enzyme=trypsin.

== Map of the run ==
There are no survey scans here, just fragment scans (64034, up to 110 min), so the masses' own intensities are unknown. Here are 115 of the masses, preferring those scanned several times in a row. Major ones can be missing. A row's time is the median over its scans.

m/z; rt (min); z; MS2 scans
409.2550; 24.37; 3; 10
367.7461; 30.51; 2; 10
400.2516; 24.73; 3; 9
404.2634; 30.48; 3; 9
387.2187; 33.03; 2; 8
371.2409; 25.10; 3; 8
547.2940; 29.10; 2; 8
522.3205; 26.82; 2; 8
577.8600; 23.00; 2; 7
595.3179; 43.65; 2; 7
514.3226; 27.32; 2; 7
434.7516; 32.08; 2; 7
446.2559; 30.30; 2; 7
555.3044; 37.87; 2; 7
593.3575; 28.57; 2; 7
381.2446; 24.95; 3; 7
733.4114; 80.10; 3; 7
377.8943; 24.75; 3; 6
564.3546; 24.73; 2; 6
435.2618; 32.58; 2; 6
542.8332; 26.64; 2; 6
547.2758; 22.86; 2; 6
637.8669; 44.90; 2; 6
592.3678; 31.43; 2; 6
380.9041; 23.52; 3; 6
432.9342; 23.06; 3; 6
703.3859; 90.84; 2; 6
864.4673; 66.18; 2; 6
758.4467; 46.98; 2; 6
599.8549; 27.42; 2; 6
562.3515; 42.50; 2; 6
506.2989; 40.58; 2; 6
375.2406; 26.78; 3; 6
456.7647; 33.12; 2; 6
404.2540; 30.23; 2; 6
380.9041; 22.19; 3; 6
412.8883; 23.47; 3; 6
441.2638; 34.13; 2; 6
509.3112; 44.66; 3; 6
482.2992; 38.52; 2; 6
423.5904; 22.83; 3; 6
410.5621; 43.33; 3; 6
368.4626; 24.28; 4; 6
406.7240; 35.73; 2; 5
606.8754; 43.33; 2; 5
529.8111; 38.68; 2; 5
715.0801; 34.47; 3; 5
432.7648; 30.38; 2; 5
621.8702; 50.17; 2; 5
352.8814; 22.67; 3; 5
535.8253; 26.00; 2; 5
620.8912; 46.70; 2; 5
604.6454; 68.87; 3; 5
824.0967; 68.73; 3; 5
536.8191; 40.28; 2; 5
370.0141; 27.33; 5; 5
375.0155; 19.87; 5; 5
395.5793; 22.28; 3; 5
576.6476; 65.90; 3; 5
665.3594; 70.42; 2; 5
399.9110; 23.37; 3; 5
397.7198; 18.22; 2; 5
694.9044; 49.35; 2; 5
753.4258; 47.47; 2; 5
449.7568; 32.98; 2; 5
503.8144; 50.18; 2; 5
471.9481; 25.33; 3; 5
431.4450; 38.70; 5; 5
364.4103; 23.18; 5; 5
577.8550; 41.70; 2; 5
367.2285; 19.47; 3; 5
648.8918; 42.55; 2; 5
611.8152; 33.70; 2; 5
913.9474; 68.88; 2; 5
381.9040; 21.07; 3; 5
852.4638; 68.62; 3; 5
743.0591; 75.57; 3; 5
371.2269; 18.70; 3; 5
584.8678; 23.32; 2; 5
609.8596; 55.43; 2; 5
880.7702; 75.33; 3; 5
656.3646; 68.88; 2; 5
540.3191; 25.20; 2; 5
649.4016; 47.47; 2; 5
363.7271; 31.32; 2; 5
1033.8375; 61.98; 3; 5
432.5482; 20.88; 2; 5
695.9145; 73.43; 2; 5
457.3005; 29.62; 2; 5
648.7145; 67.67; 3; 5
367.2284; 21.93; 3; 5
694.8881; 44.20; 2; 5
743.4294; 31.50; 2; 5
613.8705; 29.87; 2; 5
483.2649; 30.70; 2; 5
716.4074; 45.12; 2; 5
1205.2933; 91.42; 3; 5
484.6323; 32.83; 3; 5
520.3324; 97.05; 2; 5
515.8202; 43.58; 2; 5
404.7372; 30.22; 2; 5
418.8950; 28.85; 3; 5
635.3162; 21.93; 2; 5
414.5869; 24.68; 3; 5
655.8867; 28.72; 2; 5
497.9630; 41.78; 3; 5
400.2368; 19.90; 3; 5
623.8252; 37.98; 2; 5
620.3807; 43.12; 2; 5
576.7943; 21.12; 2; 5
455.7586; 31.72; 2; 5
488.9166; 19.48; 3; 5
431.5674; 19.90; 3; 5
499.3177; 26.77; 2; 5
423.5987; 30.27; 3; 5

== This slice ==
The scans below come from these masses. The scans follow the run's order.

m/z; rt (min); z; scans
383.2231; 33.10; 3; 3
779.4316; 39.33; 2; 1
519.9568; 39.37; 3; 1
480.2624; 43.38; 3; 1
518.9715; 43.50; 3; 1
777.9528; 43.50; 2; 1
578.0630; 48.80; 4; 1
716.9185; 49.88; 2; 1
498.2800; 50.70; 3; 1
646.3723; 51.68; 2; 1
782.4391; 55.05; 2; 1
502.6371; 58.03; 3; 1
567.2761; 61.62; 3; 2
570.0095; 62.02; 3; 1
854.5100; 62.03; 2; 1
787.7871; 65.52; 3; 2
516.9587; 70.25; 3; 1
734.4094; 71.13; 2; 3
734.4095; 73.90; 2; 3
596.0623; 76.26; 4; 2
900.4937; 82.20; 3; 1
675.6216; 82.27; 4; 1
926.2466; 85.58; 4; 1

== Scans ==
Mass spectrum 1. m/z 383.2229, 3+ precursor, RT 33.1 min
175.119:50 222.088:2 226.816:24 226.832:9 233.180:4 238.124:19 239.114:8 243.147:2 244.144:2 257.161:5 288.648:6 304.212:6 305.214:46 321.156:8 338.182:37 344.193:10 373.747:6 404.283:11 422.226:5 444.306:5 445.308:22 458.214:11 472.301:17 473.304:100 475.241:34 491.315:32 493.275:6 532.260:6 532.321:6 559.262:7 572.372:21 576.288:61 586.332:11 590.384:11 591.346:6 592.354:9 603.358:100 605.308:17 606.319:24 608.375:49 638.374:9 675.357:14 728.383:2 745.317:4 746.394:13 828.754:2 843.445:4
Top candidate: none found

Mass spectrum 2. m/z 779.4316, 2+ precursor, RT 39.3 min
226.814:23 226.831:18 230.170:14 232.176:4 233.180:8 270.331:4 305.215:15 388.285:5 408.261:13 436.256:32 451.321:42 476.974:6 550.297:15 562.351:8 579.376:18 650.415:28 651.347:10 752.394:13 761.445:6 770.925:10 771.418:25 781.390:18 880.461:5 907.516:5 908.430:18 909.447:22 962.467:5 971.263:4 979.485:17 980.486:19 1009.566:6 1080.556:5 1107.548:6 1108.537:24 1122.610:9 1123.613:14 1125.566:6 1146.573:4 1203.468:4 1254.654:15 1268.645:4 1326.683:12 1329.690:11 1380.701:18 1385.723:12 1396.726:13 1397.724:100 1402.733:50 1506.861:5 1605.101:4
Top candidate: [TMTpro]-MNTEQAQK[TMTpro]
Match probability: 99%
Fragment annotation:
226.814 23 ?
226.831 18 ?
230.170 14 ?
232.176 4 ?
233.180 8 ?
270.331 4 ?
305.215 15 cleaved tag
388.285 5 ?
408.261 13 a1
436.256 32 b1
451.321 42 y1
476.974 6 ?
550.297 15 b2
562.351 8 y2-NH3
579.376 18 y2
650.415 28 y3
651.347 10 b3
752.394 13 ?
761.445 6 y4-NH3
770.925 10 parent-NH3^2
771.418 25 ?
781.390 18 ?
880.461 5 ?
907.516 5 y5
908.430 18 ?
909.447 22 ?
962.467 5 b6-NH3
971.263 4 ?
979.485 17 b6
980.486 19 b6 isotope
1009.566 6 ?
1080.556 5 ?
1107.548 6 b7
1108.537 24 ?
1122.610 9 y7
1123.613 14 ?
1125.566 6 ?
1146.573 4 ?
1203.468 4 ?
1254.654 15 ?
1268.645 4 ?
1326.683 12 ?
1329.690 11 ?
1380.701 18 ?
1385.723 12 ?
1396.726 13 ?
1397.724 100 ?
1402.733 50 ?
1506.861 5 ?
1605.101 4 ?

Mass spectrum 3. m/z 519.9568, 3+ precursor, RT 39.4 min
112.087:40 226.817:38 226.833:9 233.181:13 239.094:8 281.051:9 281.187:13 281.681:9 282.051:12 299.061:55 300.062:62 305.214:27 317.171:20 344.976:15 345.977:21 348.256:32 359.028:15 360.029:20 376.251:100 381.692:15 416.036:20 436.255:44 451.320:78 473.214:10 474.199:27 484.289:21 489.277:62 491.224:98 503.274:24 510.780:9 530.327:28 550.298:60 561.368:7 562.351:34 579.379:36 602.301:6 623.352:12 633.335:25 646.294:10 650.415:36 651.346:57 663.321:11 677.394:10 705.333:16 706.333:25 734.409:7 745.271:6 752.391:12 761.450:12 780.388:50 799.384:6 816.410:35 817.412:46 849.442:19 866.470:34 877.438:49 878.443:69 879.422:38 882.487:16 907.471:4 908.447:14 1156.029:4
Same neutral mass as scan 2, at another charge and at about the same time. The peaks in common include that scan's b1, b2, b3, y1, y2 and y3.
Top candidate: [TMTpro]-MNTEQAQK[TMTpro]
Match probability: 99%
Fragment annotation:
112.087 40 ?
226.817 38 ?
226.833 9 ?
233.181 13 ?
239.094 8 ?
281.051 9 ?
281.187 13 ?
281.681 9 y2-NH3^2
282.051 12 ?
299.061 55 ?
300.062 62 ?
305.214 27 cleaved tag
317.171 20 ?
344.976 15 ?
345.977 21 ?
348.256 32 ?
359.028 15 ?
360.029 20 ?
376.251 100 ?
381.692 15 ?
416.036 20 ?
436.255 44 b1
451.320 78 y1
473.214 10 ?
474.199 27 ?
484.289 21 ?
489.277 62 ?
491.224 98 ?
503.274 24 ?
510.780 9 ?
530.327 28 ?
550.298 60 b2
561.368 7 y2-H2O
562.351 34 y2-NH3
579.379 36 y2
602.301 6 ?
623.352 12 a3
633.335 25 b3-H2O
646.294 10 ?
650.415 36 y3
651.346 57 b3
663.321 11 ?
677.394 10 ?
705.333 16 ?
706.333 25 ?
734.409 7 ?
745.271 6 ?
752.391 12 a4
761.450 12 y4-NH3
780.388 50 b4
799.384 6 ?
816.410 35 ?
817.412 46 ?
849.442 19 ?
866.470 34 ?
877.438 49 ?
878.443 69 ?
879.422 38 ?
882.487 16 ?
907.471 4 ?
908.447 14 b5
1156.029 4 ?

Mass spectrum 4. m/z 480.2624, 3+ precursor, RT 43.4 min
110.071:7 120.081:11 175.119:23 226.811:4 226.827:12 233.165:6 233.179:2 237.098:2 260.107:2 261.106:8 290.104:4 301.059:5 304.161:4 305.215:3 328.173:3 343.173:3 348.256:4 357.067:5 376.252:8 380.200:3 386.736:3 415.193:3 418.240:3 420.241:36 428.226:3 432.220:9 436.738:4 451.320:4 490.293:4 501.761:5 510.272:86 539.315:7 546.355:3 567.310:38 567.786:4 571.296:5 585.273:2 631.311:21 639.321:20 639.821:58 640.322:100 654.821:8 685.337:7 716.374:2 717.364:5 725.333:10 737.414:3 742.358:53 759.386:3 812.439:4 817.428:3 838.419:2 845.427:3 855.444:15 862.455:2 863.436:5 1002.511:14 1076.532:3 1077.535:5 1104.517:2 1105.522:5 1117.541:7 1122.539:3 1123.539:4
Top candidate: [TMTpro]-DFLGNRQER
Match probability: 99%
Fragment annotation:
110.071 7 ?
120.081 11 Imm-F
175.119 23 y1
226.811 4 ?
226.827 12 ?
233.165 6 ?
233.179 2 ?
237.098 2 ?
260.107 2 ?
261.106 8 ?
290.104 4 ?
301.059 5 ?
304.161 4 y2
305.215 3 cleaved tag
328.173 3 int(GNR)
343.173 3 y5-NH3^2
348.256 4 ?
357.067 5 ?
376.252 8 ?
380.200 3 y6^2
386.736 3 ?
415.193 3 y3-NH3
418.240 3 ?
420.241 36 b1
428.226 3 y7-NH3^2
432.220 9 y3
436.738 4 y7^2
451.320 4 ?
490.293 4 ?
501.761 5 y8-NH3^2
510.272 86 y8^2
539.315 7 a2
546.355 3 ?
567.310 38 b2
567.786 4 ?
571.296 5 y4-NH3
585.273 2 ?
631.311 21 ?
639.321 20 ?
639.821 58 ?
640.322 100 ?
654.821 8 ?
685.337 7 y5-NH3
716.374 2 ?
717.364 5 ?
725.333 10 ?
737.414 3 b4
742.358 53 y6-NH3
759.386 3 y6
812.439 4 ?
817.428 3 ?
838.419 2 ?
845.427 3 ?
855.444 15 y7-NH3
862.455 2 ?
863.436 5 ?
1002.511 14 y8-NH3
1076.532 3 ?
1077.535 5 ?
1104.517 2 ?
1105.522 5 ?
1117.541 7 ?
1122.539 3 ?
1123.539 4 ?

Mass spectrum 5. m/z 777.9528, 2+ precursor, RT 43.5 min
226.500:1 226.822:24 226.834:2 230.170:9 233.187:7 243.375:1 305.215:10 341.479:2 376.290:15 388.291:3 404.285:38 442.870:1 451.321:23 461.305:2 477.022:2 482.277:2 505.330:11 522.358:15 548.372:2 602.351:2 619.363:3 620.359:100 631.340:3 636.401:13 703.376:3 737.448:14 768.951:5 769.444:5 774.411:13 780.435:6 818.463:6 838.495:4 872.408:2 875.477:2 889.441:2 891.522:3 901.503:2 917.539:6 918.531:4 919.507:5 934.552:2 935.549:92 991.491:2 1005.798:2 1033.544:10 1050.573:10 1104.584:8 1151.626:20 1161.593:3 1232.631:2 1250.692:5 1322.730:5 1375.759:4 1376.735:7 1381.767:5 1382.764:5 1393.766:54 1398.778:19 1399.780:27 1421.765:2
Top candidate: [TMTpro]-VTDPTTNAK[TMTpro]
Match probability: 99%
Fragment annotation:
226.500 1 ?
226.822 24 ?
226.834 2 ?
230.170 9 ?
233.187 7 ?
243.375 1 ?
305.215 10 cleaved tag
341.479 2 ?
376.290 15 a1
388.291 3 ?
404.285 38 b1
442.870 1 ?
451.321 23 y1
461.305 2 ?
477.022 2 ?
482.277 2 ?
505.330 11 b2
522.358 15 y2
548.372 2 ?
602.351 2 b3-H2O
619.363 3 ?
620.359 100 b3
631.340 3 ?
636.401 13 y3
703.376 3 ?
737.448 14 y4
768.951 5 parent-H2O^2
769.444 5 parent-NH3^2
774.411 13 ?
780.435 6 ?
818.463 6 b5
838.495 4 y5
872.408 2 ?
875.477 2 ?
889.441 2 ?
891.522 3 ?
901.503 2 b6-H2O
917.539 6 y6-H2O
918.531 4 y6-NH3
919.507 5 b6
934.552 2 ?
935.549 92 y6
991.491 2 ?
1005.798 2 ?
1033.544 10 b7
1050.573 10 y7
1104.584 8 b8
1151.626 20 y8
1161.593 3 ?
1232.631 2 ?
1250.692 5 ?
1322.730 5 ?
1375.759 4 ?
1376.735 7 ?
1381.767 5 ?
1382.764 5 ?
1393.766 54 ?
1398.778 19 ?
1399.780 27 ?
1421.765 2 ?

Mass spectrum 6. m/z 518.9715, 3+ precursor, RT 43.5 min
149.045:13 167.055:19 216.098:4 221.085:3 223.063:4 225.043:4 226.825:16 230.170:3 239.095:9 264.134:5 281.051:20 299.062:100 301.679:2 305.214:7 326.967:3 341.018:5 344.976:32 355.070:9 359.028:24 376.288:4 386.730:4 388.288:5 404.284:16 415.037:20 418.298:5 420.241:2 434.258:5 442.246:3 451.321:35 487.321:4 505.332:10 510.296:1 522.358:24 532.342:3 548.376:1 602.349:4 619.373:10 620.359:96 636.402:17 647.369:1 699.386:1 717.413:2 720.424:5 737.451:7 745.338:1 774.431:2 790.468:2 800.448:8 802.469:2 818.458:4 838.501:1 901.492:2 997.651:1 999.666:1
The same neutral mass as scan 5, at another charge and at about the same time. The peaks in common include scan 5's b2, b3, b5, y1, y2, y3, y4 and y5.
Top candidate: [TMTpro]-VTDPTTNAK[TMTpro]
Match probability: 99%
Fragment annotation:
149.045 13 ?
167.055 19 ?
216.098 4 int(TN)
221.085 3 ?
223.063 4 ?
225.043 4 ?
226.825 16 ?
230.170 3 ?
239.095 9 ?
264.134 5 ?
281.051 20 ?
299.062 100 ?
301.679 2 ?
305.214 7 cleaved tag
326.967 3 ?
341.018 5 ?
344.976 32 ?
355.070 9 ?
359.028 24 ?
376.288 4 a1
386.730 4 ?
388.288 5 ?
404.284 16 b1
415.037 20 ?
418.298 5 ?
420.241 2 ?
434.258 5 ?
442.246 3 ?
451.321 35 y1
487.321 4 b2-H2O
505.332 10 b2
510.296 1 ?
522.358 24 y2
532.342 3 ?
548.376 1 ?
602.349 4 b3-H2O
619.373 10 y3-NH3
620.359 96 b3
636.402 17 y3
647.369 1 ?
699.386 1 ?
717.413 2 b4
720.424 5 y4-NH3
737.451 7 y4
745.338 1 ?
774.431 2 ?
790.468 2 a5
800.448 8 b5-H2O
802.469 2 ?
818.458 4 b5
838.501 1 y5
901.492 2 b6-H2O
997.651 1 ?
999.666 1 ?

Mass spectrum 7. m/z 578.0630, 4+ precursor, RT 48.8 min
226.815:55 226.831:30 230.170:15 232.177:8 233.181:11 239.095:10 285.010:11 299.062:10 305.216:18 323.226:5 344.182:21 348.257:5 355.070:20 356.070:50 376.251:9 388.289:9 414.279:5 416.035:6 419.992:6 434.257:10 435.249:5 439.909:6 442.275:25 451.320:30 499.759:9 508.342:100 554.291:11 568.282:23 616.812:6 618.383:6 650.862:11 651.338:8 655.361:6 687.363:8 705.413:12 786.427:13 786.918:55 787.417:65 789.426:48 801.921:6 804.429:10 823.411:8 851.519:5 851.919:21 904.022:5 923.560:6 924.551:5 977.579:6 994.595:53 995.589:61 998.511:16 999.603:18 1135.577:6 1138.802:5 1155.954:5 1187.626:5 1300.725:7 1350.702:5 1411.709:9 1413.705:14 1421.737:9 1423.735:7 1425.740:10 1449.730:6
Top candidate: [TMTpro]-HMNPVDHPLGGGEGVGK[TMTpro]
Match probability: 98%
Fragment annotation:
226.815 55 ?
226.831 30 ?
230.170 15 ?
232.177 8 ?
233.181 11 ?
239.095 10 ?
285.010 11 ?
299.062 10 ?
305.216 18 cleaved tag
323.226 5 ?
344.182 21 b3^2
348.257 5 ?
355.070 20 ?
356.070 50 ?
376.251 9 ?
388.289 9 ?
414.279 5 a1
416.035 6 ?
419.992 6 ?
434.257 10 ?
435.249 5 ?
439.909 6 ?
442.275 25 b1
451.320 30 y1
499.759 9 b6^2
508.342 100 y2
554.291 11 ?
568.282 23 b7^2
616.812 6 b8^2
618.383 6 ?
650.862 11 ?
651.338 8 ?
655.361 6 ?
687.363 8 b3
705.413 12 ?
786.427 13 ?
786.918 55 ?
787.417 65 ?
789.426 48 ?
801.921 6 ?
804.429 10 ?
823.411 8 b13^2
851.519 5 ?
851.919 21 b14^2
904.022 5 ?
923.560 6 ?
924.551 5 ?
977.579 6 ?
994.595 53 ?
995.589 61 ?
998.511 16 b6
999.603 18 ?
1135.577 6 b7
1138.802 5 ?
1155.954 5 ?
1187.626 5 ?
1300.725 7 ?
1350.702 5 ?
1411.709 9 ?
1413.705 14 ?
1421.737 9 ?
1423.735 7 ?
1425.740 10 ?
1449.730 6 ?

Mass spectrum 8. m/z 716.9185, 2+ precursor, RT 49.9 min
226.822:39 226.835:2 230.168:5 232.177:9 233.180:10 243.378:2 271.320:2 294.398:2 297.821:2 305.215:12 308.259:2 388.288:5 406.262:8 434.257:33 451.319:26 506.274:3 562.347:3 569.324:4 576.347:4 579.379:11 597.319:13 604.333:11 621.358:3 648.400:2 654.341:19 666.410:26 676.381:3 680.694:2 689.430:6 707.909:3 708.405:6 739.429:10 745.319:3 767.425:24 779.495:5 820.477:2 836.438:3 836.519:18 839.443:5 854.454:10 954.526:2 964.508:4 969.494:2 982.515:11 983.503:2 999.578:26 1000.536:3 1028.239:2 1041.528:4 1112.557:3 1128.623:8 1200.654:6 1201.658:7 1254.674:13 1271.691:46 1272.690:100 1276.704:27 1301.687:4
Top candidate: [TMTpro]-EYGLSQK[TMTpro]
Match probability: 99%
Fragment annotation:
226.822 39 ?
226.835 2 ?
230.168 5 ?
232.177 9 ?
233.180 10 ?
243.378 2 ?
271.320 2 ?
294.398 2 ?
297.821 2 ?
305.215 12 cleaved tag
308.259 2 ?
388.288 5 ?
406.262 8 a1
434.257 33 b1
451.319 26 y1
506.274 3 ?
562.347 3 y2-NH3
569.324 4 a2
576.347 4 ?
579.379 11 y2
597.319 13 b2
604.333 11 ?
621.358 3 ?
648.400 2 y3-H2O
654.341 19 b3
666.410 26 y3
676.381 3 ?
680.694 2 ?
689.430 6 ?
707.909 3 parent-H2O^2
708.405 6 parent-NH3^2
739.429 10 a4
745.319 3 ?
767.425 24 b4
779.495 5 y4
820.477 2 ?
836.438 3 ?
836.519 18 y5
839.443 5 ?
854.454 10 b5
954.526 2 a6
964.508 4 b6-H2O
969.494 2 ?
982.515 11 b6
983.503 2 ?
999.578 26 y6
1000.536 3 ?
1028.239 2 ?
1041.528 4 ?
1112.557 3 ?
1128.623 8 ?
1200.654 6 ?
1201.658 7 ?
1254.674 13 ?
1271.691 46 ?
1272.690 100 ?
1276.704 27 ?
1301.687 4 ?

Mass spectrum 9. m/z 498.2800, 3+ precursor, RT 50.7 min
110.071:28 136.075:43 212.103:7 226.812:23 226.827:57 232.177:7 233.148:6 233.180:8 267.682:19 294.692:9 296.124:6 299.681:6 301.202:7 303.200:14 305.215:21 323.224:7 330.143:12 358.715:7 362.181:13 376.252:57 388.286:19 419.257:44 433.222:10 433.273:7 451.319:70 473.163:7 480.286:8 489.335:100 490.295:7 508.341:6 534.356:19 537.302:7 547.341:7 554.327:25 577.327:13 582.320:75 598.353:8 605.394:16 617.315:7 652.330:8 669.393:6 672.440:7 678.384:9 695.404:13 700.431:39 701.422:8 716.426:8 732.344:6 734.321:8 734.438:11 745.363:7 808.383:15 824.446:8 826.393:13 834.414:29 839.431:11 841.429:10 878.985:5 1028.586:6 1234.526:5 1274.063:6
Top candidate: [TMTpro]-NYIEAM[Oxidation]K[TMTpro]
Match probability: 98%
Fragment annotation:
110.071 28 ?
136.075 43 Imm-Y
212.103 7 ?
226.812 23 ?
226.827 57 ?
232.177 7 ?
233.148 6 ?
233.180 8 ?
267.682 19 y2-CH4SO^2
294.692 9 ?
296.124 6 ?
299.681 6 y2^2
301.202 7 ?
303.200 14 ?
305.215 21 cleaved tag
323.224 7 ?
330.143 12 ?
358.715 7 ?
362.181 13 ?
376.252 57 ?
388.286 19 ?
419.257 44 b1
433.222 10 ?
433.273 7 ?
451.319 70 y1
473.163 7 ?
480.286 8 ?
489.335 100 ?
490.295 7 ?
508.341 6 ?
534.356 19 y2-CH4SO
537.302 7 ?
547.341 7 ?
554.327 25 a2
577.327 13 ?
582.320 75 b2
598.353 8 y2
605.394 16 y3-CH4SO
617.315 7 ?
652.330 8 ?
669.393 6 y3
672.440 7 ?
678.384 9 ?
695.404 13 b3
700.431 39 ?
701.422 8 ?
716.426 8 ?
732.344 6 ?
734.321 8 ?
734.438 11 y4-CH4SO
745.363 7 ?
808.383 15 ?
824.446 8 b4
826.393 13 ?
834.414 29 ?
839.431 11 ?
841.429 10 ?
878.985 5 ?
1028.586 6 ?
1234.526 5 ?
1274.063 6 ?
Likely also present: [TMTpro]-AGGSIADFTGHR [z=3] - b2 at 433.273, b3 at 490.295, b4 at 577.327, y5 at 617.315, y6 at 732.344

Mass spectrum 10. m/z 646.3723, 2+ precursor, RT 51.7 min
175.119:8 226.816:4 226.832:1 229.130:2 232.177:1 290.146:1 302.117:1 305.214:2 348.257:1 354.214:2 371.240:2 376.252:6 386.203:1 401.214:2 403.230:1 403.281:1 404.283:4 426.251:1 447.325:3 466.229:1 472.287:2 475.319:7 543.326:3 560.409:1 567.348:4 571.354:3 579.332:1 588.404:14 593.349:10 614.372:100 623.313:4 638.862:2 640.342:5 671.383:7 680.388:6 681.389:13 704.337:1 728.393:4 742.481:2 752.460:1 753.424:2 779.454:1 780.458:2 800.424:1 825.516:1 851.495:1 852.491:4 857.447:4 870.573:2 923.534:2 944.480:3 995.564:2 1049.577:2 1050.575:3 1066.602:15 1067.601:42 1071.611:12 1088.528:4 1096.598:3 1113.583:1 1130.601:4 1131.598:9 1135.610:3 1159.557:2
Top candidate: [TMTpro]-AVLPGM[Oxidation]VER
Match probability: 90%
Fragment annotation:
175.119 8 y1
226.816 4 ?
226.832 1 ?
229.130 2 ?
232.177 1 ?
290.146 1 ?
302.117 1 ?
305.214 2 cleaved tag
348.257 1 a1
354.214 2 ?
371.240 2 ?
376.252 6 b1
386.203 1 y3-NH3
401.214 2 ?
403.230 1 y3
403.281 1 ?
404.283 4 ?
426.251 1 ?
447.325 3 a2
466.229 1 ?
472.287 2 ?
475.319 7 b2
543.326 3 ?
560.409 1 a3
567.348 4 ?
571.354 3 ?
579.332 1 ?
588.404 14 b3
593.349 10 ?
614.372 100 parent-CH4SO^2
623.313 4 ?
638.862 2 ?
640.342 5 y6-CH4SO
671.383 7 ?
680.388 6 ?
681.389 13 ?
704.337 1 y6
728.393 4 ?
742.481 2 b5
752.460 1 ?
753.424 2 y7-CH4SO
779.454 1 ?
780.458 2 ?
800.424 1 ?
825.516 1 b6-CH4SO
851.495 1 ?
852.491 4 y8-CH4SO
857.447 4 ?
870.573 2 ?
923.534 2 ?
944.480 3 ?
995.564 2 ?
1049.577 2 ?
1050.575 3 ?
1066.602 15 ?
1067.601 42 ?
1071.611 12 ?
1088.528 4 ?
1096.598 3 ?
1113.583 1 ?
1130.601 4 ?
1131.598 9 ?
1135.610 3 ?
1159.557 2 ?
Likely also present: [TMTpro]-VYNVAGSSGEGAATPVR [z=3] - y3 at 371.240, y4 at 472.287, y5 at 543.326, b2 at 567.348, y7 at 671.383, b3 at 681.389, b4 at 780.458, y8 at 800.424, b5 at 851.495, y9 at 857.447, y10 at 944.480, y12 at 1088.528

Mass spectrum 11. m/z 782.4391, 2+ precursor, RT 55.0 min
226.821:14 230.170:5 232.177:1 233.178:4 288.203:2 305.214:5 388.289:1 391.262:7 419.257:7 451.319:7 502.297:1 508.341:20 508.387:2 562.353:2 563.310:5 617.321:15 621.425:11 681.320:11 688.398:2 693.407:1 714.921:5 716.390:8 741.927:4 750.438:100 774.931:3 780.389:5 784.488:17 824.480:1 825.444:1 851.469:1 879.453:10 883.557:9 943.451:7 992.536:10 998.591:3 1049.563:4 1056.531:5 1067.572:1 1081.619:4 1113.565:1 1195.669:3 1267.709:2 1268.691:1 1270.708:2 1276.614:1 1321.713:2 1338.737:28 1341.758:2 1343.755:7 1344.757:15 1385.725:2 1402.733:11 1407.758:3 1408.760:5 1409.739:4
Top candidate: [TMTpro]-NM[Oxidation]DVYLGK[TMTpro]
Match probability: 99%
Fragment annotation:
226.821 14 ?
230.170 5 ?
232.177 1 ?
233.178 4 ?
288.203 2 ?
305.214 5 cleaved tag
388.289 1 ?
391.262 7 a1
419.257 7 b1
451.319 7 y1
502.297 1 b2-CH4SO
508.341 20 y2
508.387 2 ?
562.353 2 ?
563.310 5 ?
617.321 15 b3-CH4SO
621.425 11 y3
681.320 11 b3
688.398 2 ?
693.407 1 ?
714.921 5 ?
716.390 8 b4-CH4SO
741.927 4 ?
750.438 100 parent-CH4SO^2
774.931 3 ?
780.389 5 b4
784.488 17 y4
824.480 1 ?
825.444 1 ?
851.469 1 ?
879.453 10 b5-CH4SO
883.557 9 y5
943.451 7 b5
992.536 10 b6-CH4SO
998.591 3 y6
1049.563 4 b7-CH4SO
1056.531 5 b6
1067.572 1 ?
1081.619 4 y7-CH4SO
1113.565 1 b7
1195.669 3 ?
1267.709 2 ?
1268.691 1 ?
1270.708 2 ?
1276.614 1 ?
1321.713 2 ?
1338.737 28 ?
1341.758 2 ?
1343.755 7 ?
1344.757 15 ?
1385.725 2 ?
1402.733 11 ?
1407.758 3 ?
1408.760 5 ?
1409.739 4 ?

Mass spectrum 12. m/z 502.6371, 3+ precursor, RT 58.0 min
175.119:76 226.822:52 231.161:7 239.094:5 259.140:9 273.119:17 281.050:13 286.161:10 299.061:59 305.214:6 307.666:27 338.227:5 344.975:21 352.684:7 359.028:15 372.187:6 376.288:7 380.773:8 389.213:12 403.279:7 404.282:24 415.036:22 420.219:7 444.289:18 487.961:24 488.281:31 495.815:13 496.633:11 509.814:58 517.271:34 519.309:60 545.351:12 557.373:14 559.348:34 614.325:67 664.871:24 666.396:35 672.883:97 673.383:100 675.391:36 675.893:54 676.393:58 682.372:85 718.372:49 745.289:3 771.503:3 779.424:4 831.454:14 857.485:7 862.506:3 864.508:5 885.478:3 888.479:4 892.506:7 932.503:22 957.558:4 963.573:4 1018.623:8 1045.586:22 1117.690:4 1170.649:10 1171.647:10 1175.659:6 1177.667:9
Top candidate: [TMTpro]-RITITEVVDR
Match probability: 99%
Fragment annotation:
175.119 76 y1
226.822 52 ?
231.161 7 b1^2
239.094 5 ?
259.140 9 ?
273.119 17 y2-NH3
281.050 13 ?
286.161 10 ?
299.061 59 ?
305.214 6 cleaved tag
307.666 27 ?
338.227 5 b3^2
344.975 21 ?
352.684 7 ?
359.028 15 ?
372.187 6 y3-NH3
376.288 7 ?
380.773 8 ?
389.213 12 y3
403.279 7 ?
404.282 24 ?
415.036 22 ?
420.219 7 ?
444.289 18 ?
487.961 24 ?
488.281 31 y4
495.815 13 ?
496.633 11 parent-H2O^3
509.814 58 b6^2
517.271 34 ?
519.309 60 ?
545.351 12 ?
557.373 14 b2-NH3
559.348 34 b7^2
614.325 67 ?
664.871 24 ?
666.396 35 b9^2
672.883 97 ?
673.383 100 ?
675.391 36 ?
675.893 54 ?
676.393 58 ?
682.372 85 ?
718.372 49 y6
745.289 3 ?
771.503 3 b4-NH3
779.424 4 ?
831.454 14 y7
857.485 7 ?
862.506 3 ?
864.508 5 ?
885.478 3 ?
888.479 4 ?
892.506 7 ?
932.503 22 y8
957.558 4 ?
963.573 4 ?
1018.623 8 b6
1045.586 22 y9
1117.690 4 b7
1170.649 10 ?
1171.647 10 ?
1175.659 6 ?
1177.667 9 ?

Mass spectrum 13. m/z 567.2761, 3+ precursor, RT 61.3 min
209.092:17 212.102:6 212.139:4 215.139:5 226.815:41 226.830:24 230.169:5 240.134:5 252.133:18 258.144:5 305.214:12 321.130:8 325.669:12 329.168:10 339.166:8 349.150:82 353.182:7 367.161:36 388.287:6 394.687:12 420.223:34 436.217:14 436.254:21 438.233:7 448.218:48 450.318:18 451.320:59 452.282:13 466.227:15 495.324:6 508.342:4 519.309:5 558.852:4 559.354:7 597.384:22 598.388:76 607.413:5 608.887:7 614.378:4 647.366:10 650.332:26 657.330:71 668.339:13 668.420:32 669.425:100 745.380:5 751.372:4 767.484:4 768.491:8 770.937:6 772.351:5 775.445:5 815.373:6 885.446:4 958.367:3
Top candidate: [TMTpro]-MMTM[Oxidation]LDPANAER
Match probability: 90%
Fragment annotation:
209.092 17 ?
212.102 6 ?
212.139 4 ?
215.139 5 ?
226.815 41 ?
226.830 24 ?
230.169 5 ?
240.134 5 ?
252.133 18 ?
258.144 5 ?
305.214 12 cleaved tag
321.130 8 ?
325.669 12 ?
329.168 10 y6^2
339.166 8 ?
349.150 82 ?
353.182 7 ?
367.161 36 ?
388.287 6 ?
394.687 12 ?
420.223 34 ?
436.217 14 ?
436.254 21 b1
438.233 7 ?
448.218 48 ?
450.318 18 ?
451.320 59 ?
452.282 13 ?
466.227 15 ?
495.324 6 ?
508.342 4 ?
519.309 5 ?
558.852 4 ?
559.354 7 ?
597.384 22 ?
598.388 76 ?
607.413 5 ?
608.887 7 ?
614.378 4 ?
647.366 10 ?
650.332 26 b3-H2O
657.330 71 y6
668.339 13 b3
668.420 32 ?
669.425 100 ?
745.380 5 ?
751.372 4 b4-CH4SO
767.484 4 ?
768.491 8 ?
770.937 6 ?
772.351 5 y7
775.445 5 ?
815.373 6 b4
885.446 4 y8
958.367 3 ?

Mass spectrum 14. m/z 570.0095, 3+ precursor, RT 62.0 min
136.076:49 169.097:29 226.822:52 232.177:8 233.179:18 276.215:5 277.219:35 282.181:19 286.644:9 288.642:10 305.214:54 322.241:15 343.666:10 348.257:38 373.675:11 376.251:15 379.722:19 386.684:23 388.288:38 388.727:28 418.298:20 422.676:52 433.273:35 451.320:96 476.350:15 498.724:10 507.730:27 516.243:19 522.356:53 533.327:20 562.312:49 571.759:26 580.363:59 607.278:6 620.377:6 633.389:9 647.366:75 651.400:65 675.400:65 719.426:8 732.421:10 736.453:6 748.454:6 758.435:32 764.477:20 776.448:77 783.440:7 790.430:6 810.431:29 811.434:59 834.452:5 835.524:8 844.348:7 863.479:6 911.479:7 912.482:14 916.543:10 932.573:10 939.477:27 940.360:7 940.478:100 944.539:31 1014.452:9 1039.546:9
Top candidate: [TMTpro]-QELTPALAEK[TMTpro]
Match probability: 99%
Fragment annotation:
136.076 49 ?
169.097 29 ?
226.822 52 ?
232.177 8 ?
233.179 18 ?
276.215 5 ?
277.219 35 ?
282.181 19 int(PAL)
286.644 9 ?
288.642 10 ?
305.214 54 cleaved tag
322.241 15 ?
343.666 10 ?
348.257 38 ?
373.675 11 ?
376.251 15 ?
379.722 19 ?
386.684 23 ?
388.288 38 ?
388.727 28 ?
418.298 20 ?
422.676 52 ?
433.273 35 b1
451.320 96 y1
476.350 15 ?
498.724 10 ?
507.730 27 ?
516.243 19 ?
522.356 53 ?
533.327 20 ?
562.312 49 b2
571.759 26 ?
580.363 59 y2
607.278 6 ?
620.377 6 ?
633.389 9 y3-H2O
647.366 75 ?
651.400 65 y3
675.400 65 b3
719.426 8 ?
732.421 10 ?
736.453 6 ?
748.454 6 a4
758.435 32 b4-H2O
764.477 20 y4
776.448 77 b4
783.440 7 ?
790.430 6 ?
810.431 29 ?
811.434 59 ?
834.452 5 ?
835.524 8 y5
844.348 7 ?
863.479 6 ?
911.479 7 ?
912.482 14 ?
916.543 10 a6
932.573 10 y6
939.477 27 ?
940.360 7 ?
940.478 100 ?
944.539 31 b6
1014.452 9 ?
1039.546 9 ?

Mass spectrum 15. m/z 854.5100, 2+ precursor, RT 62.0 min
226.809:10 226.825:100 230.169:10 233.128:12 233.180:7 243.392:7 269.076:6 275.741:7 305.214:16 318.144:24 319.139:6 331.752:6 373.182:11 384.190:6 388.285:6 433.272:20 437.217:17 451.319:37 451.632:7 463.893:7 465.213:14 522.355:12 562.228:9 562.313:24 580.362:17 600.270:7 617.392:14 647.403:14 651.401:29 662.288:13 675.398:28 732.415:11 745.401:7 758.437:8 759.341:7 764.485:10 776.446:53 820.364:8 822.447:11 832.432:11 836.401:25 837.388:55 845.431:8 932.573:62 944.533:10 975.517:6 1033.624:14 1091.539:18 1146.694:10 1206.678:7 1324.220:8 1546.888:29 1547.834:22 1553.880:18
Same neutral mass as scan 14, at another charge and at about the same time. Shared peaks include that scan's b3, b4, b6, y1, y2, y3, y4 and y6.
Top candidate: [TMTpro]-QELTPALAEK[TMTpro]
Match probability: 99%
Fragment annotation:
226.809 10 ?
226.825 100 ?
230.169 10 ?
233.128 12 ?
233.180 7 ?
243.392 7 ?
269.076 6 ?
275.741 7 ?
305.214 16 cleaved tag
318.144 24 ?
319.139 6 ?
331.752 6 ?
373.182 11 ?
384.190 6 ?
388.285 6 ?
433.272 20 b1
437.217 17 ?
451.319 37 y1
451.632 7 ?
463.893 7 ?
465.213 14 ?
522.355 12 ?
562.228 9 ?
562.313 24 b2
580.362 17 y2
600.270 7 ?
617.392 14 ?
647.403 14 a3
651.401 29 y3
662.288 13 ?
675.398 28 b3
732.415 11 ?
745.401 7 ?
758.437 8 b4-H2O
759.341 7 ?
764.485 10 y4
776.446 53 b4
820.364 8 ?
822.447 11 ?
832.432 11 ?
836.401 25 ?
837.388 55 ?
845.431 8 ?
932.573 62 y6
944.533 10 b6
975.517 6 ?
1033.624 14 y7
1091.539 18 ?
1146.694 10 y8
1206.678 7 ?
1324.220 8 ?
1546.888 29 ?
1547.834 22 ?
1553.880 18 ?

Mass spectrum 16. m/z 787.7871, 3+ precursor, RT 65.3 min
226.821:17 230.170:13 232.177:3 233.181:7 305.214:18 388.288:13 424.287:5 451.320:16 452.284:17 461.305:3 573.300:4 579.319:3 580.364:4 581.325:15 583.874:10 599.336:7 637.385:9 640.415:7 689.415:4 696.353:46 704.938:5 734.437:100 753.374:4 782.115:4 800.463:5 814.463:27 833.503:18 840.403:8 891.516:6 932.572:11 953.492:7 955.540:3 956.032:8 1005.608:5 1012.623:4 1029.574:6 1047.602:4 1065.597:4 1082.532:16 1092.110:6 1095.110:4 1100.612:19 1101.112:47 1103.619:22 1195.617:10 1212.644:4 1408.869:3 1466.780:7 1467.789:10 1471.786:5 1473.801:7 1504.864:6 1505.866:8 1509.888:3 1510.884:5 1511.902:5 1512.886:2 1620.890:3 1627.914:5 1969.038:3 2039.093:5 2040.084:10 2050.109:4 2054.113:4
Top candidate: [TMTpro]-FEN[Deamidated]GSIEIK[TMTpro]PGEK[TMTpro]
Match probability: 99%
Fragment annotation:
226.821 17 ?
230.170 13 ?
232.177 3 ?
233.181 7 ?
305.214 18 cleaved tag
388.288 13 ?
424.287 5 a1
451.320 16 y1
452.284 17 b1
461.305 3 ?
573.300 4 ?
579.319 3 ?
580.364 4 y2
581.325 15 b2
583.874 10 y5^2
599.336 7 ?
637.385 9 y3
640.415 7 y6^2
689.415 4 ?
696.353 46 b3
704.938 5 y7^2
734.437 100 y4
753.374 4 b4
782.115 4 parent-NH3^3
800.463 5 ?
814.463 27 b9^2
833.503 18 y10^2
840.403 8 b5
891.516 6 ?
932.572 11 ?
953.492 7 b6
955.540 3 y12^2
956.032 8 ?
1005.608 5 ?
1012.623 4 ?
1029.574 6 ?
1047.602 4 ?
1065.597 4 ?
1082.532 16 b7
1092.110 6 ?
1095.110 4 ?
1100.612 19 ?
1101.112 47 ?
1103.619 22 ?
1195.617 10 b8
1212.644 4 ?
1408.869 3 y7
1466.780 7 ?
1467.789 10 ?
1471.786 5 ?
1473.801 7 ?
1504.864 6 ?
1505.866 8 ?
1509.888 3 ?
1510.884 5 ?
1511.902 5 ?
1512.886 2 ?
1620.890 3 ?
1627.914 5 b9
1969.038 3 ?
2039.093 5 ?
2040.084 10 ?
2050.109 4 ?
2054.113 4 ?

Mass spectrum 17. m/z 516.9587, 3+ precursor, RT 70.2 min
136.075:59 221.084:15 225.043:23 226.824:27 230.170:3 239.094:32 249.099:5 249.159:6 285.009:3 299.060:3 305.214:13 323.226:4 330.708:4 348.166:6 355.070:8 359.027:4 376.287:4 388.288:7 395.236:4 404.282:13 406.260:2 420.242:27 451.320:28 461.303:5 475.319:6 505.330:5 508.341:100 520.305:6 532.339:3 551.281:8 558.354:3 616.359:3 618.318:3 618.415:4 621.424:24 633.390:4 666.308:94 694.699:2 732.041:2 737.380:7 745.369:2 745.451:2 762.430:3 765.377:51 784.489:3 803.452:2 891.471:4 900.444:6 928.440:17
Compared with scan 11, the neutral mass is about 15.01 Da lighter. Shared peaks include scan 11's y1, y2, y3 and y4. Moved by the same mass: that scan's b3 to 666.308, b4 to 765.377, b5 to 928.440.
Top candidate: [TMTpro]-N[Deamidated]MDVYLGK[TMTpro]
Match probability: 99%
Fragment annotation:
136.075 59 Imm-Y
221.084 15 ?
225.043 23 ?
226.824 27 ?
230.170 3 ?
239.094 32 ?
249.099 5 ?
249.159 6 ?
285.009 3 ?
299.060 3 ?
305.214 13 cleaved tag
323.226 4 ?
330.708 4 ?
348.166 6 ?
355.070 8 ?
359.027 4 ?
376.287 4 ?
388.288 7 ?
395.236 4 ?
404.282 13 ?
406.260 2 ?
420.242 27 b1
451.320 28 y1
461.303 5 ?
475.319 6 ?
505.330 5 ?
508.341 100 y2
520.305 6 ?
532.339 3 ?
551.281 8 b2
558.354 3 ?
616.359 3 ?
618.318 3 ?
618.415 4 ?
621.424 24 y3
633.390 4 ?
666.308 94 b3
694.699 2 ?
732.041 2 ?
737.380 7 a4
745.369 2 ?
745.451 2 ?
762.430 3 ?
765.377 51 b4
784.489 3 y4
803.452 2 ?
891.471 4 ?
900.444 6 a5
928.440 17 b5

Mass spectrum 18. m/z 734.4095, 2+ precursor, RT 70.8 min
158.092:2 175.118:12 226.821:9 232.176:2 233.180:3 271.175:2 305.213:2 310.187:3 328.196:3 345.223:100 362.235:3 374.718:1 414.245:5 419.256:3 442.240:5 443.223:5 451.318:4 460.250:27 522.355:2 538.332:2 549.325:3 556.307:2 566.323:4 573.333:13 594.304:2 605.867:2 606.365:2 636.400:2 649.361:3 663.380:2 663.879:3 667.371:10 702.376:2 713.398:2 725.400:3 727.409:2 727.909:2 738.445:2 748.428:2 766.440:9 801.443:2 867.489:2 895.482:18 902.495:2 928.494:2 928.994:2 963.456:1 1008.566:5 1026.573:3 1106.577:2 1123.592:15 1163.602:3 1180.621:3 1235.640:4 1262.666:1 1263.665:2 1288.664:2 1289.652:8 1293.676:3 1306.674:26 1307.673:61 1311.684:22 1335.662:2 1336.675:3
Top candidate: [TMTpro]-GGFTVELN[Deamidated]GIR
Match probability: 99%
Fragment annotation:
158.092 2 y1-NH3
175.118 12 y1
226.821 9 ?
232.176 2 ?
233.180 3 ?
271.175 2 y2-NH3
305.213 2 cleaved tag
310.187 3 ?
328.196 3 y3-NH3
345.223 100 y3
362.235 3 b1
374.718 1 ?
414.245 5 ?
419.256 3 b2
442.240 5 y4-H2O
443.223 5 y4-NH3
451.318 4 ?
460.250 27 y4
522.355 2 ?
538.332 2 a3
549.325 3 ?
556.307 2 y5-NH3
566.323 4 b3
573.333 13 y5
594.304 2 ?
605.867 2 ?
606.365 2 ?
636.400 2 ?
649.361 3 b4-H2O
663.380 2 ?
663.879 3 ?
667.371 10 b4
702.376 2 y6
713.398 2 ?
725.400 3 parent-H2O^2
727.409 2 ?
727.909 2 ?
738.445 2 a5
748.428 2 b5-H2O
766.440 9 b5
801.443 2 y7
867.489 2 a6
895.482 18 b6
902.495 2 y8
928.494 2 ?
928.994 2 ?
963.456 1 ?
1008.566 5 b7
1026.573 3 ?
1106.577 2 y10
1123.592 15 b8
1163.602 3 ?
1180.621 3 b9
1235.640 4 ?
1262.666 1 ?
1263.665 2 ?
1288.664 2 ?
1289.652 8 ?
1293.676 3 ?
1306.674 26 ?
1307.673 61 ?
1311.684 22 ?
1335.662 2 ?
1336.675 3 ?

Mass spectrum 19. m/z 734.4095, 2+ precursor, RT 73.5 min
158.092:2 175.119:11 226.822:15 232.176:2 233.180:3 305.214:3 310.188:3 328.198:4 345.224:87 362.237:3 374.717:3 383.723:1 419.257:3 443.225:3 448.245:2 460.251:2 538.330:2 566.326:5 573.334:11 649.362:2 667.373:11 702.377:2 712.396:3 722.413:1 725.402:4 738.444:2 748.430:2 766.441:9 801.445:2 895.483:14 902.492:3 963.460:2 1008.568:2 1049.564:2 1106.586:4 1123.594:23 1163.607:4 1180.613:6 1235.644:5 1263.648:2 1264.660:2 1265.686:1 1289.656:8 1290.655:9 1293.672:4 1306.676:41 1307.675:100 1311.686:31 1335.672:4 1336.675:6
Same precursor as scan 18, but 3 min later. Recurring here: that scan's y1, y3, y4, y5, y6, y7, y8 and y10.
Top candidate: [TMTpro]-GGFTVELN[Deamidated]GIR
Match probability: 99%
Fragment annotation:
158.092 2 y1-NH3
175.119 11 y1
226.822 15 ?
232.176 2 ?
233.180 3 ?
305.214 3 cleaved tag
310.188 3 ?
328.198 4 y3-NH3
345.224 87 y3
362.237 3 b1
374.717 3 ?
383.723 1 ?
419.257 3 b2
443.225 3 y4-NH3
448.245 2 ?
460.251 2 y4
538.330 2 a3
566.326 5 b3
573.334 11 y5
649.362 2 b4-H2O
667.373 11 b4
702.377 2 y6
712.396 3 ?
722.413 1 ?
725.402 4 parent-H2O^2
738.444 2 a5
748.430 2 b5-H2O
766.441 9 b5
801.445 2 y7
895.483 14 b6
902.492 3 y8
963.460 2 ?
1008.568 2 b7
1049.564 2 y9
1106.586 4 y10
1123.594 23 b8
1163.607 4 ?
1180.613 6 b9
1235.644 5 ?
1263.648 2 ?
1264.660 2 ?
1265.686 1 ?
1289.656 8 ?
1290.655 9 ?
1293.672 4 ?
1306.676 41 ?
1307.675 100 ?
1311.686 31 ?
1335.672 4 ?
1336.675 6 ?

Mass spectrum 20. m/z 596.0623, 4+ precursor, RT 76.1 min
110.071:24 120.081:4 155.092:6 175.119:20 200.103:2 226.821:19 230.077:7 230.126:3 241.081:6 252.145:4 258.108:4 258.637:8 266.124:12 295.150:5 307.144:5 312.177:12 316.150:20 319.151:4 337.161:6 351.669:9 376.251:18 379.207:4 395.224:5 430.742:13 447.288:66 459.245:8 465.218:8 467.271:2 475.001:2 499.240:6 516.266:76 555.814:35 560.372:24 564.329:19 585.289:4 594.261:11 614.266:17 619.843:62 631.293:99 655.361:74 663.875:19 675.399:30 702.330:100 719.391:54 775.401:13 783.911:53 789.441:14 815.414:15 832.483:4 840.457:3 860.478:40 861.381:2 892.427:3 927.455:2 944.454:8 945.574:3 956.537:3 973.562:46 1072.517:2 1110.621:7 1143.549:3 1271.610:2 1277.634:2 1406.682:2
Top candidate: [TMTpro]-AAIDNAIHQAQELAN[Deamidated]GFHR
Match probability: 99%
Fragment annotation:
110.071 24 Imm-H
120.081 4 Imm-F
155.092 6 ?
175.119 20 y1
200.103 2 int(QA)
226.821 19 ?
230.077 7 int(DN)
230.126 3 y3^2
241.081 6 ?
252.145 4 ?
258.108 4 int(QE)
258.637 8 y4^2
266.124 12 int(HQ)
295.150 5 y2-NH3
307.144 5 ?
312.177 12 y2
316.150 20 y5^2
319.151 4 ?
337.161 6 int(HQA)
351.669 9 y6^2
376.251 18 b1
379.207 4 int(IHQ)
395.224 5 ?
430.742 13 ?
447.288 66 b2
459.245 8 y3
465.218 8 int(HQAQ)
467.271 2 ?
475.001 2 ?
499.240 6 y4-NH3
516.266 76 y4
555.814 35 b8^2
560.372 24 b3
564.329 19 ?
585.289 4 ?
594.261 11 ?
614.266 17 y5-NH3
619.843 62 b9^2
631.293 99 y5
655.361 74 b10^2
663.875 19 ?
675.399 30 b4
702.330 100 y6
719.391 54 b11^2
775.401 13 b12-NH3^2
783.911 53 b12^2
789.441 14 b5
815.414 15 y7
832.483 4 a6
840.457 3 b13^2
860.478 40 b6
861.381 2 ?
892.427 3 ?
927.455 2 ?
944.454 8 y8
945.574 3 ?
956.537 3 b7-NH3
973.562 46 b7
1072.517 2 y9
1110.621 7 b8
1143.549 3 y10
1271.610 2 y11
1277.634 2 ?
1406.682 2 ?

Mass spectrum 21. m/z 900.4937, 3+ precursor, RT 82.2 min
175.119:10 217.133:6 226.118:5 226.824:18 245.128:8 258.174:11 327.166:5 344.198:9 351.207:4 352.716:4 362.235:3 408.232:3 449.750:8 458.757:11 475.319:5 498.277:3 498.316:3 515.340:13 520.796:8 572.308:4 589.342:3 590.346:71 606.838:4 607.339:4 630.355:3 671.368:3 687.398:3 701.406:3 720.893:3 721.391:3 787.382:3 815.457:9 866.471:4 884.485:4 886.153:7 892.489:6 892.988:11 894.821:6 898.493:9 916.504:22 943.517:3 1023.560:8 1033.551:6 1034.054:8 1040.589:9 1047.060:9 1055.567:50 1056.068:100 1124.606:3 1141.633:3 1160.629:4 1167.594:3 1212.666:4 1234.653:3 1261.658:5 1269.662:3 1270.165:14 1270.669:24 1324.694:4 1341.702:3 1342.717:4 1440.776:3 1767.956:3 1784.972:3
Top candidate: [TMTpro]-GLDPQTPFVVEATPLEADALRR
Match probability: 99%
Fragment annotation:
175.119 10 y1
217.133 6 int(PF-CO)
226.118 5 int(PQ)
226.824 18 ?
245.128 8 int(PF)
258.174 11 y4^2
327.166 5 int(PQT)
344.198 9 int(PFV)
351.207 4 y6^2
352.716 4 ?
362.235 3 b1
408.232 3 ?
449.750 8 ?
458.757 11 ?
475.319 5 b2
498.277 3 ?
498.316 3 y4-NH3
515.340 13 y4
520.796 8 y9^2
572.308 4 int(PFVVE)
589.342 3 ?
590.346 71 b3
606.838 4 y11^2
607.339 4 y11^2 isotope
630.355 3 ?
671.368 3 ?
687.398 3 b4
701.406 3 y6
720.893 3 y13^2
721.391 3 y13^2 isotope
787.382 3 ?
815.457 9 b5
866.471 4 ?
884.485 4 ?
886.153 7 ?
892.489 6 y16^2
892.988 11 y16^2 isotope
894.821 6 parent-NH3^3
898.493 9 b6-H2O
916.504 22 b6
943.517 3 ?
1023.560 8 y9-NH3
1033.551 6 ?
1034.054 8 ?
1040.589 9 y9
1047.060 9 y19-NH3^2
1055.567 50 y19^2
1056.068 100 y19^2 isotope
1124.606 3 y10-NH3
1141.633 3 y10
1160.629 4 b8
1167.594 3 ?
1212.666 4 y11
1234.653 3 ?
1261.658 5 ?
1269.662 3 ?
1270.165 14 ?
1270.669 24 ?
1324.694 4 y12-NH3
1341.702 3 y12
1342.717 4 ?
1440.776 3 y13
1767.956 3 ?
1784.972 3 ?

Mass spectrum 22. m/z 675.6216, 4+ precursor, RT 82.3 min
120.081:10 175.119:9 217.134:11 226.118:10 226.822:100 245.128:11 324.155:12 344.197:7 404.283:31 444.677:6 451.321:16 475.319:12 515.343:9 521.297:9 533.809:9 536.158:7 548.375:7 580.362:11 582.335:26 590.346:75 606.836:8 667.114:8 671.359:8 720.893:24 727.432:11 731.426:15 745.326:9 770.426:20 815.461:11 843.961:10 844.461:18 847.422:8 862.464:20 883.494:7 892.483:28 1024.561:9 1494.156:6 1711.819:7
Same neutral mass as scan 21, in a different charge state and at about the same time. The peaks in common include scan 21's b2, b3, b5, y1, y4, y11^2, y13^2 and y16^2.
Top candidate: [TMTpro]-GLDPQTPFVVEATPLEADALRR
Match probability: 99%
Fragment annotation:
120.081 10 Imm-F
175.119 9 y1
217.134 11 ?
226.118 10 ?
226.822 100 ?
245.128 11 ?
324.155 12 ?
344.197 7 int(PFV)
404.283 31 ?
444.677 6 ?
451.321 16 ?
475.319 12 b2
515.343 9 y4
521.297 9 ?
533.809 9 ?
536.158 7 ?
548.375 7 ?
580.362 11 ?
582.335 26 ?
590.346 75 b3
606.836 8 y11^2
667.114 8 ?
671.359 8 y12^2
720.893 24 y13^2
727.432 11 ?
731.426 15 ?
745.326 9 ?
770.426 20 y14^2
815.461 11 b5
843.961 10 y15^2
844.461 18 y15^2 isotope
847.422 8 ?
862.464 20 ?
883.494 7 ?
892.483 28 y16^2
1024.561 9 ?
1494.156 6 ?
1711.819 7 ?

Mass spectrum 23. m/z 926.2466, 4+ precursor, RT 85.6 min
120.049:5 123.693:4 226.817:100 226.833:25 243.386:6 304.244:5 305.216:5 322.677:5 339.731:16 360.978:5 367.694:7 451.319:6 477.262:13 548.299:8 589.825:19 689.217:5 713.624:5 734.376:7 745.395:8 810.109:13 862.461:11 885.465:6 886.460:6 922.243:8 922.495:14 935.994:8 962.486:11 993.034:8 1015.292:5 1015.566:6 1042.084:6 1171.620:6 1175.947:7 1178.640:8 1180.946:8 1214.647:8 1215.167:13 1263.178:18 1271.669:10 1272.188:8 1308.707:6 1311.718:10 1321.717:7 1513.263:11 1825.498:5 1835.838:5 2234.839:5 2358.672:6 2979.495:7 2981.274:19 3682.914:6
Top candidate: [TMTpro]-GDAWIDVVNPATEAVISRIPDGQAEDARK[TMTpro]
Match probability: 90%
Fragment annotation:
120.049 5 ?
123.693 4 ?
226.817 100 ?
226.833 25 ?
243.386 6 ?
304.244 5 ?
305.216 5 cleaved tag
322.677 5 ?
339.731 16 y3^2
360.978 5 ?
367.694 7 ?
451.319 6 y1
477.262 13 b2
548.299 8 b3
589.825 19 y8^2
689.217 5 ?
713.624 5 ?
734.376 7 b4
745.395 8 ?
810.109 13 y20^3
862.461 11 ?
885.465 6 ?
886.460 6 ?
922.243 8 ?
922.495 14 ?
935.994 8 ?
962.486 11 b6
993.034 8 ?
1015.292 5 ?
1015.566 6 y16^2
1042.084 6 ?
1171.620 6 ?
1175.947 7 ?
1178.640 8 y8
1180.946 8 ?
1214.647 8 y20^2
1215.167 13 ?
1263.178 18 ?
1271.669 10 y21^2
1272.188 8 ?
1308.707 6 ?
1311.718 10 ?
1321.717 7 ?
1513.263 11 ?
1825.498 5 ?
1835.838 5 ?
2234.839 5 ?
2358.672 6 ?
2979.495 7 ?
2981.274 19 ?
3682.914 6 ?

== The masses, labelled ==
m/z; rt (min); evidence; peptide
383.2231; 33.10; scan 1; unassigned
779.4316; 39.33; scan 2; [TMTpro]-MNTEQAQK[TMTpro]
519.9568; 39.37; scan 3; [TMTpro]-MNTEQAQK[TMTpro]
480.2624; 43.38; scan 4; [TMTpro]-DFLGNRQER
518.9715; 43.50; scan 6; [TMTpro]-VTDPTTNAK[TMTpro]
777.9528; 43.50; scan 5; [TMTpro]-VTDPTTNAK[TMTpro]
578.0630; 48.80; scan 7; [TMTpro]-HMNPVDHPLGGGEGVGK[TMTpro]
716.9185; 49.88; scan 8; [TMTpro]-EYGLSQK[TMTpro]
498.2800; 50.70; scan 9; [TMTpro]-NYIEAM[Oxidation]K[TMTpro]
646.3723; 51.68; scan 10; [TMTpro]-AVLPGM[Oxidation]VER
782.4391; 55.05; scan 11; [TMTpro]-NM[Oxidation]DVYLGK[TMTpro]
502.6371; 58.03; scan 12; [TMTpro]-RITITEVVDR
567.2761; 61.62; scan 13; [TMTpro]-MMTM[Oxidation]LDPANAER
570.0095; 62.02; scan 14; [TMTpro]-QELTPALAEK[TMTpro]
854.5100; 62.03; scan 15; [TMTpro]-QELTPALAEK[TMTpro]
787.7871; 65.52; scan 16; [TMTpro]-FEN[Deamidated]GSIEIK[TMTpro]PGEK[TMTpro]
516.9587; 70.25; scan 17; [TMTpro]-N[Deamidated]MDVYLGK[TMTpro]
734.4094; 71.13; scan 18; [TMTpro]-GGFTVELN[Deamidated]GIR
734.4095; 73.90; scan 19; [TMTpro]-GGFTVELN[Deamidated]GIR
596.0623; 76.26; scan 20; [TMTpro]-AAIDNAIHQAQELAN[Deamidated]GFHR
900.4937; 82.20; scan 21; [TMTpro]-GLDPQTPFVVEATPLEADALRR
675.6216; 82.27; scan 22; [TMTpro]-GLDPQTPFVVEATPLEADALRR
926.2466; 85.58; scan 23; [TMTpro]-GDAWIDVVNPATEAVISRIPDGQAEDARK[TMTpro]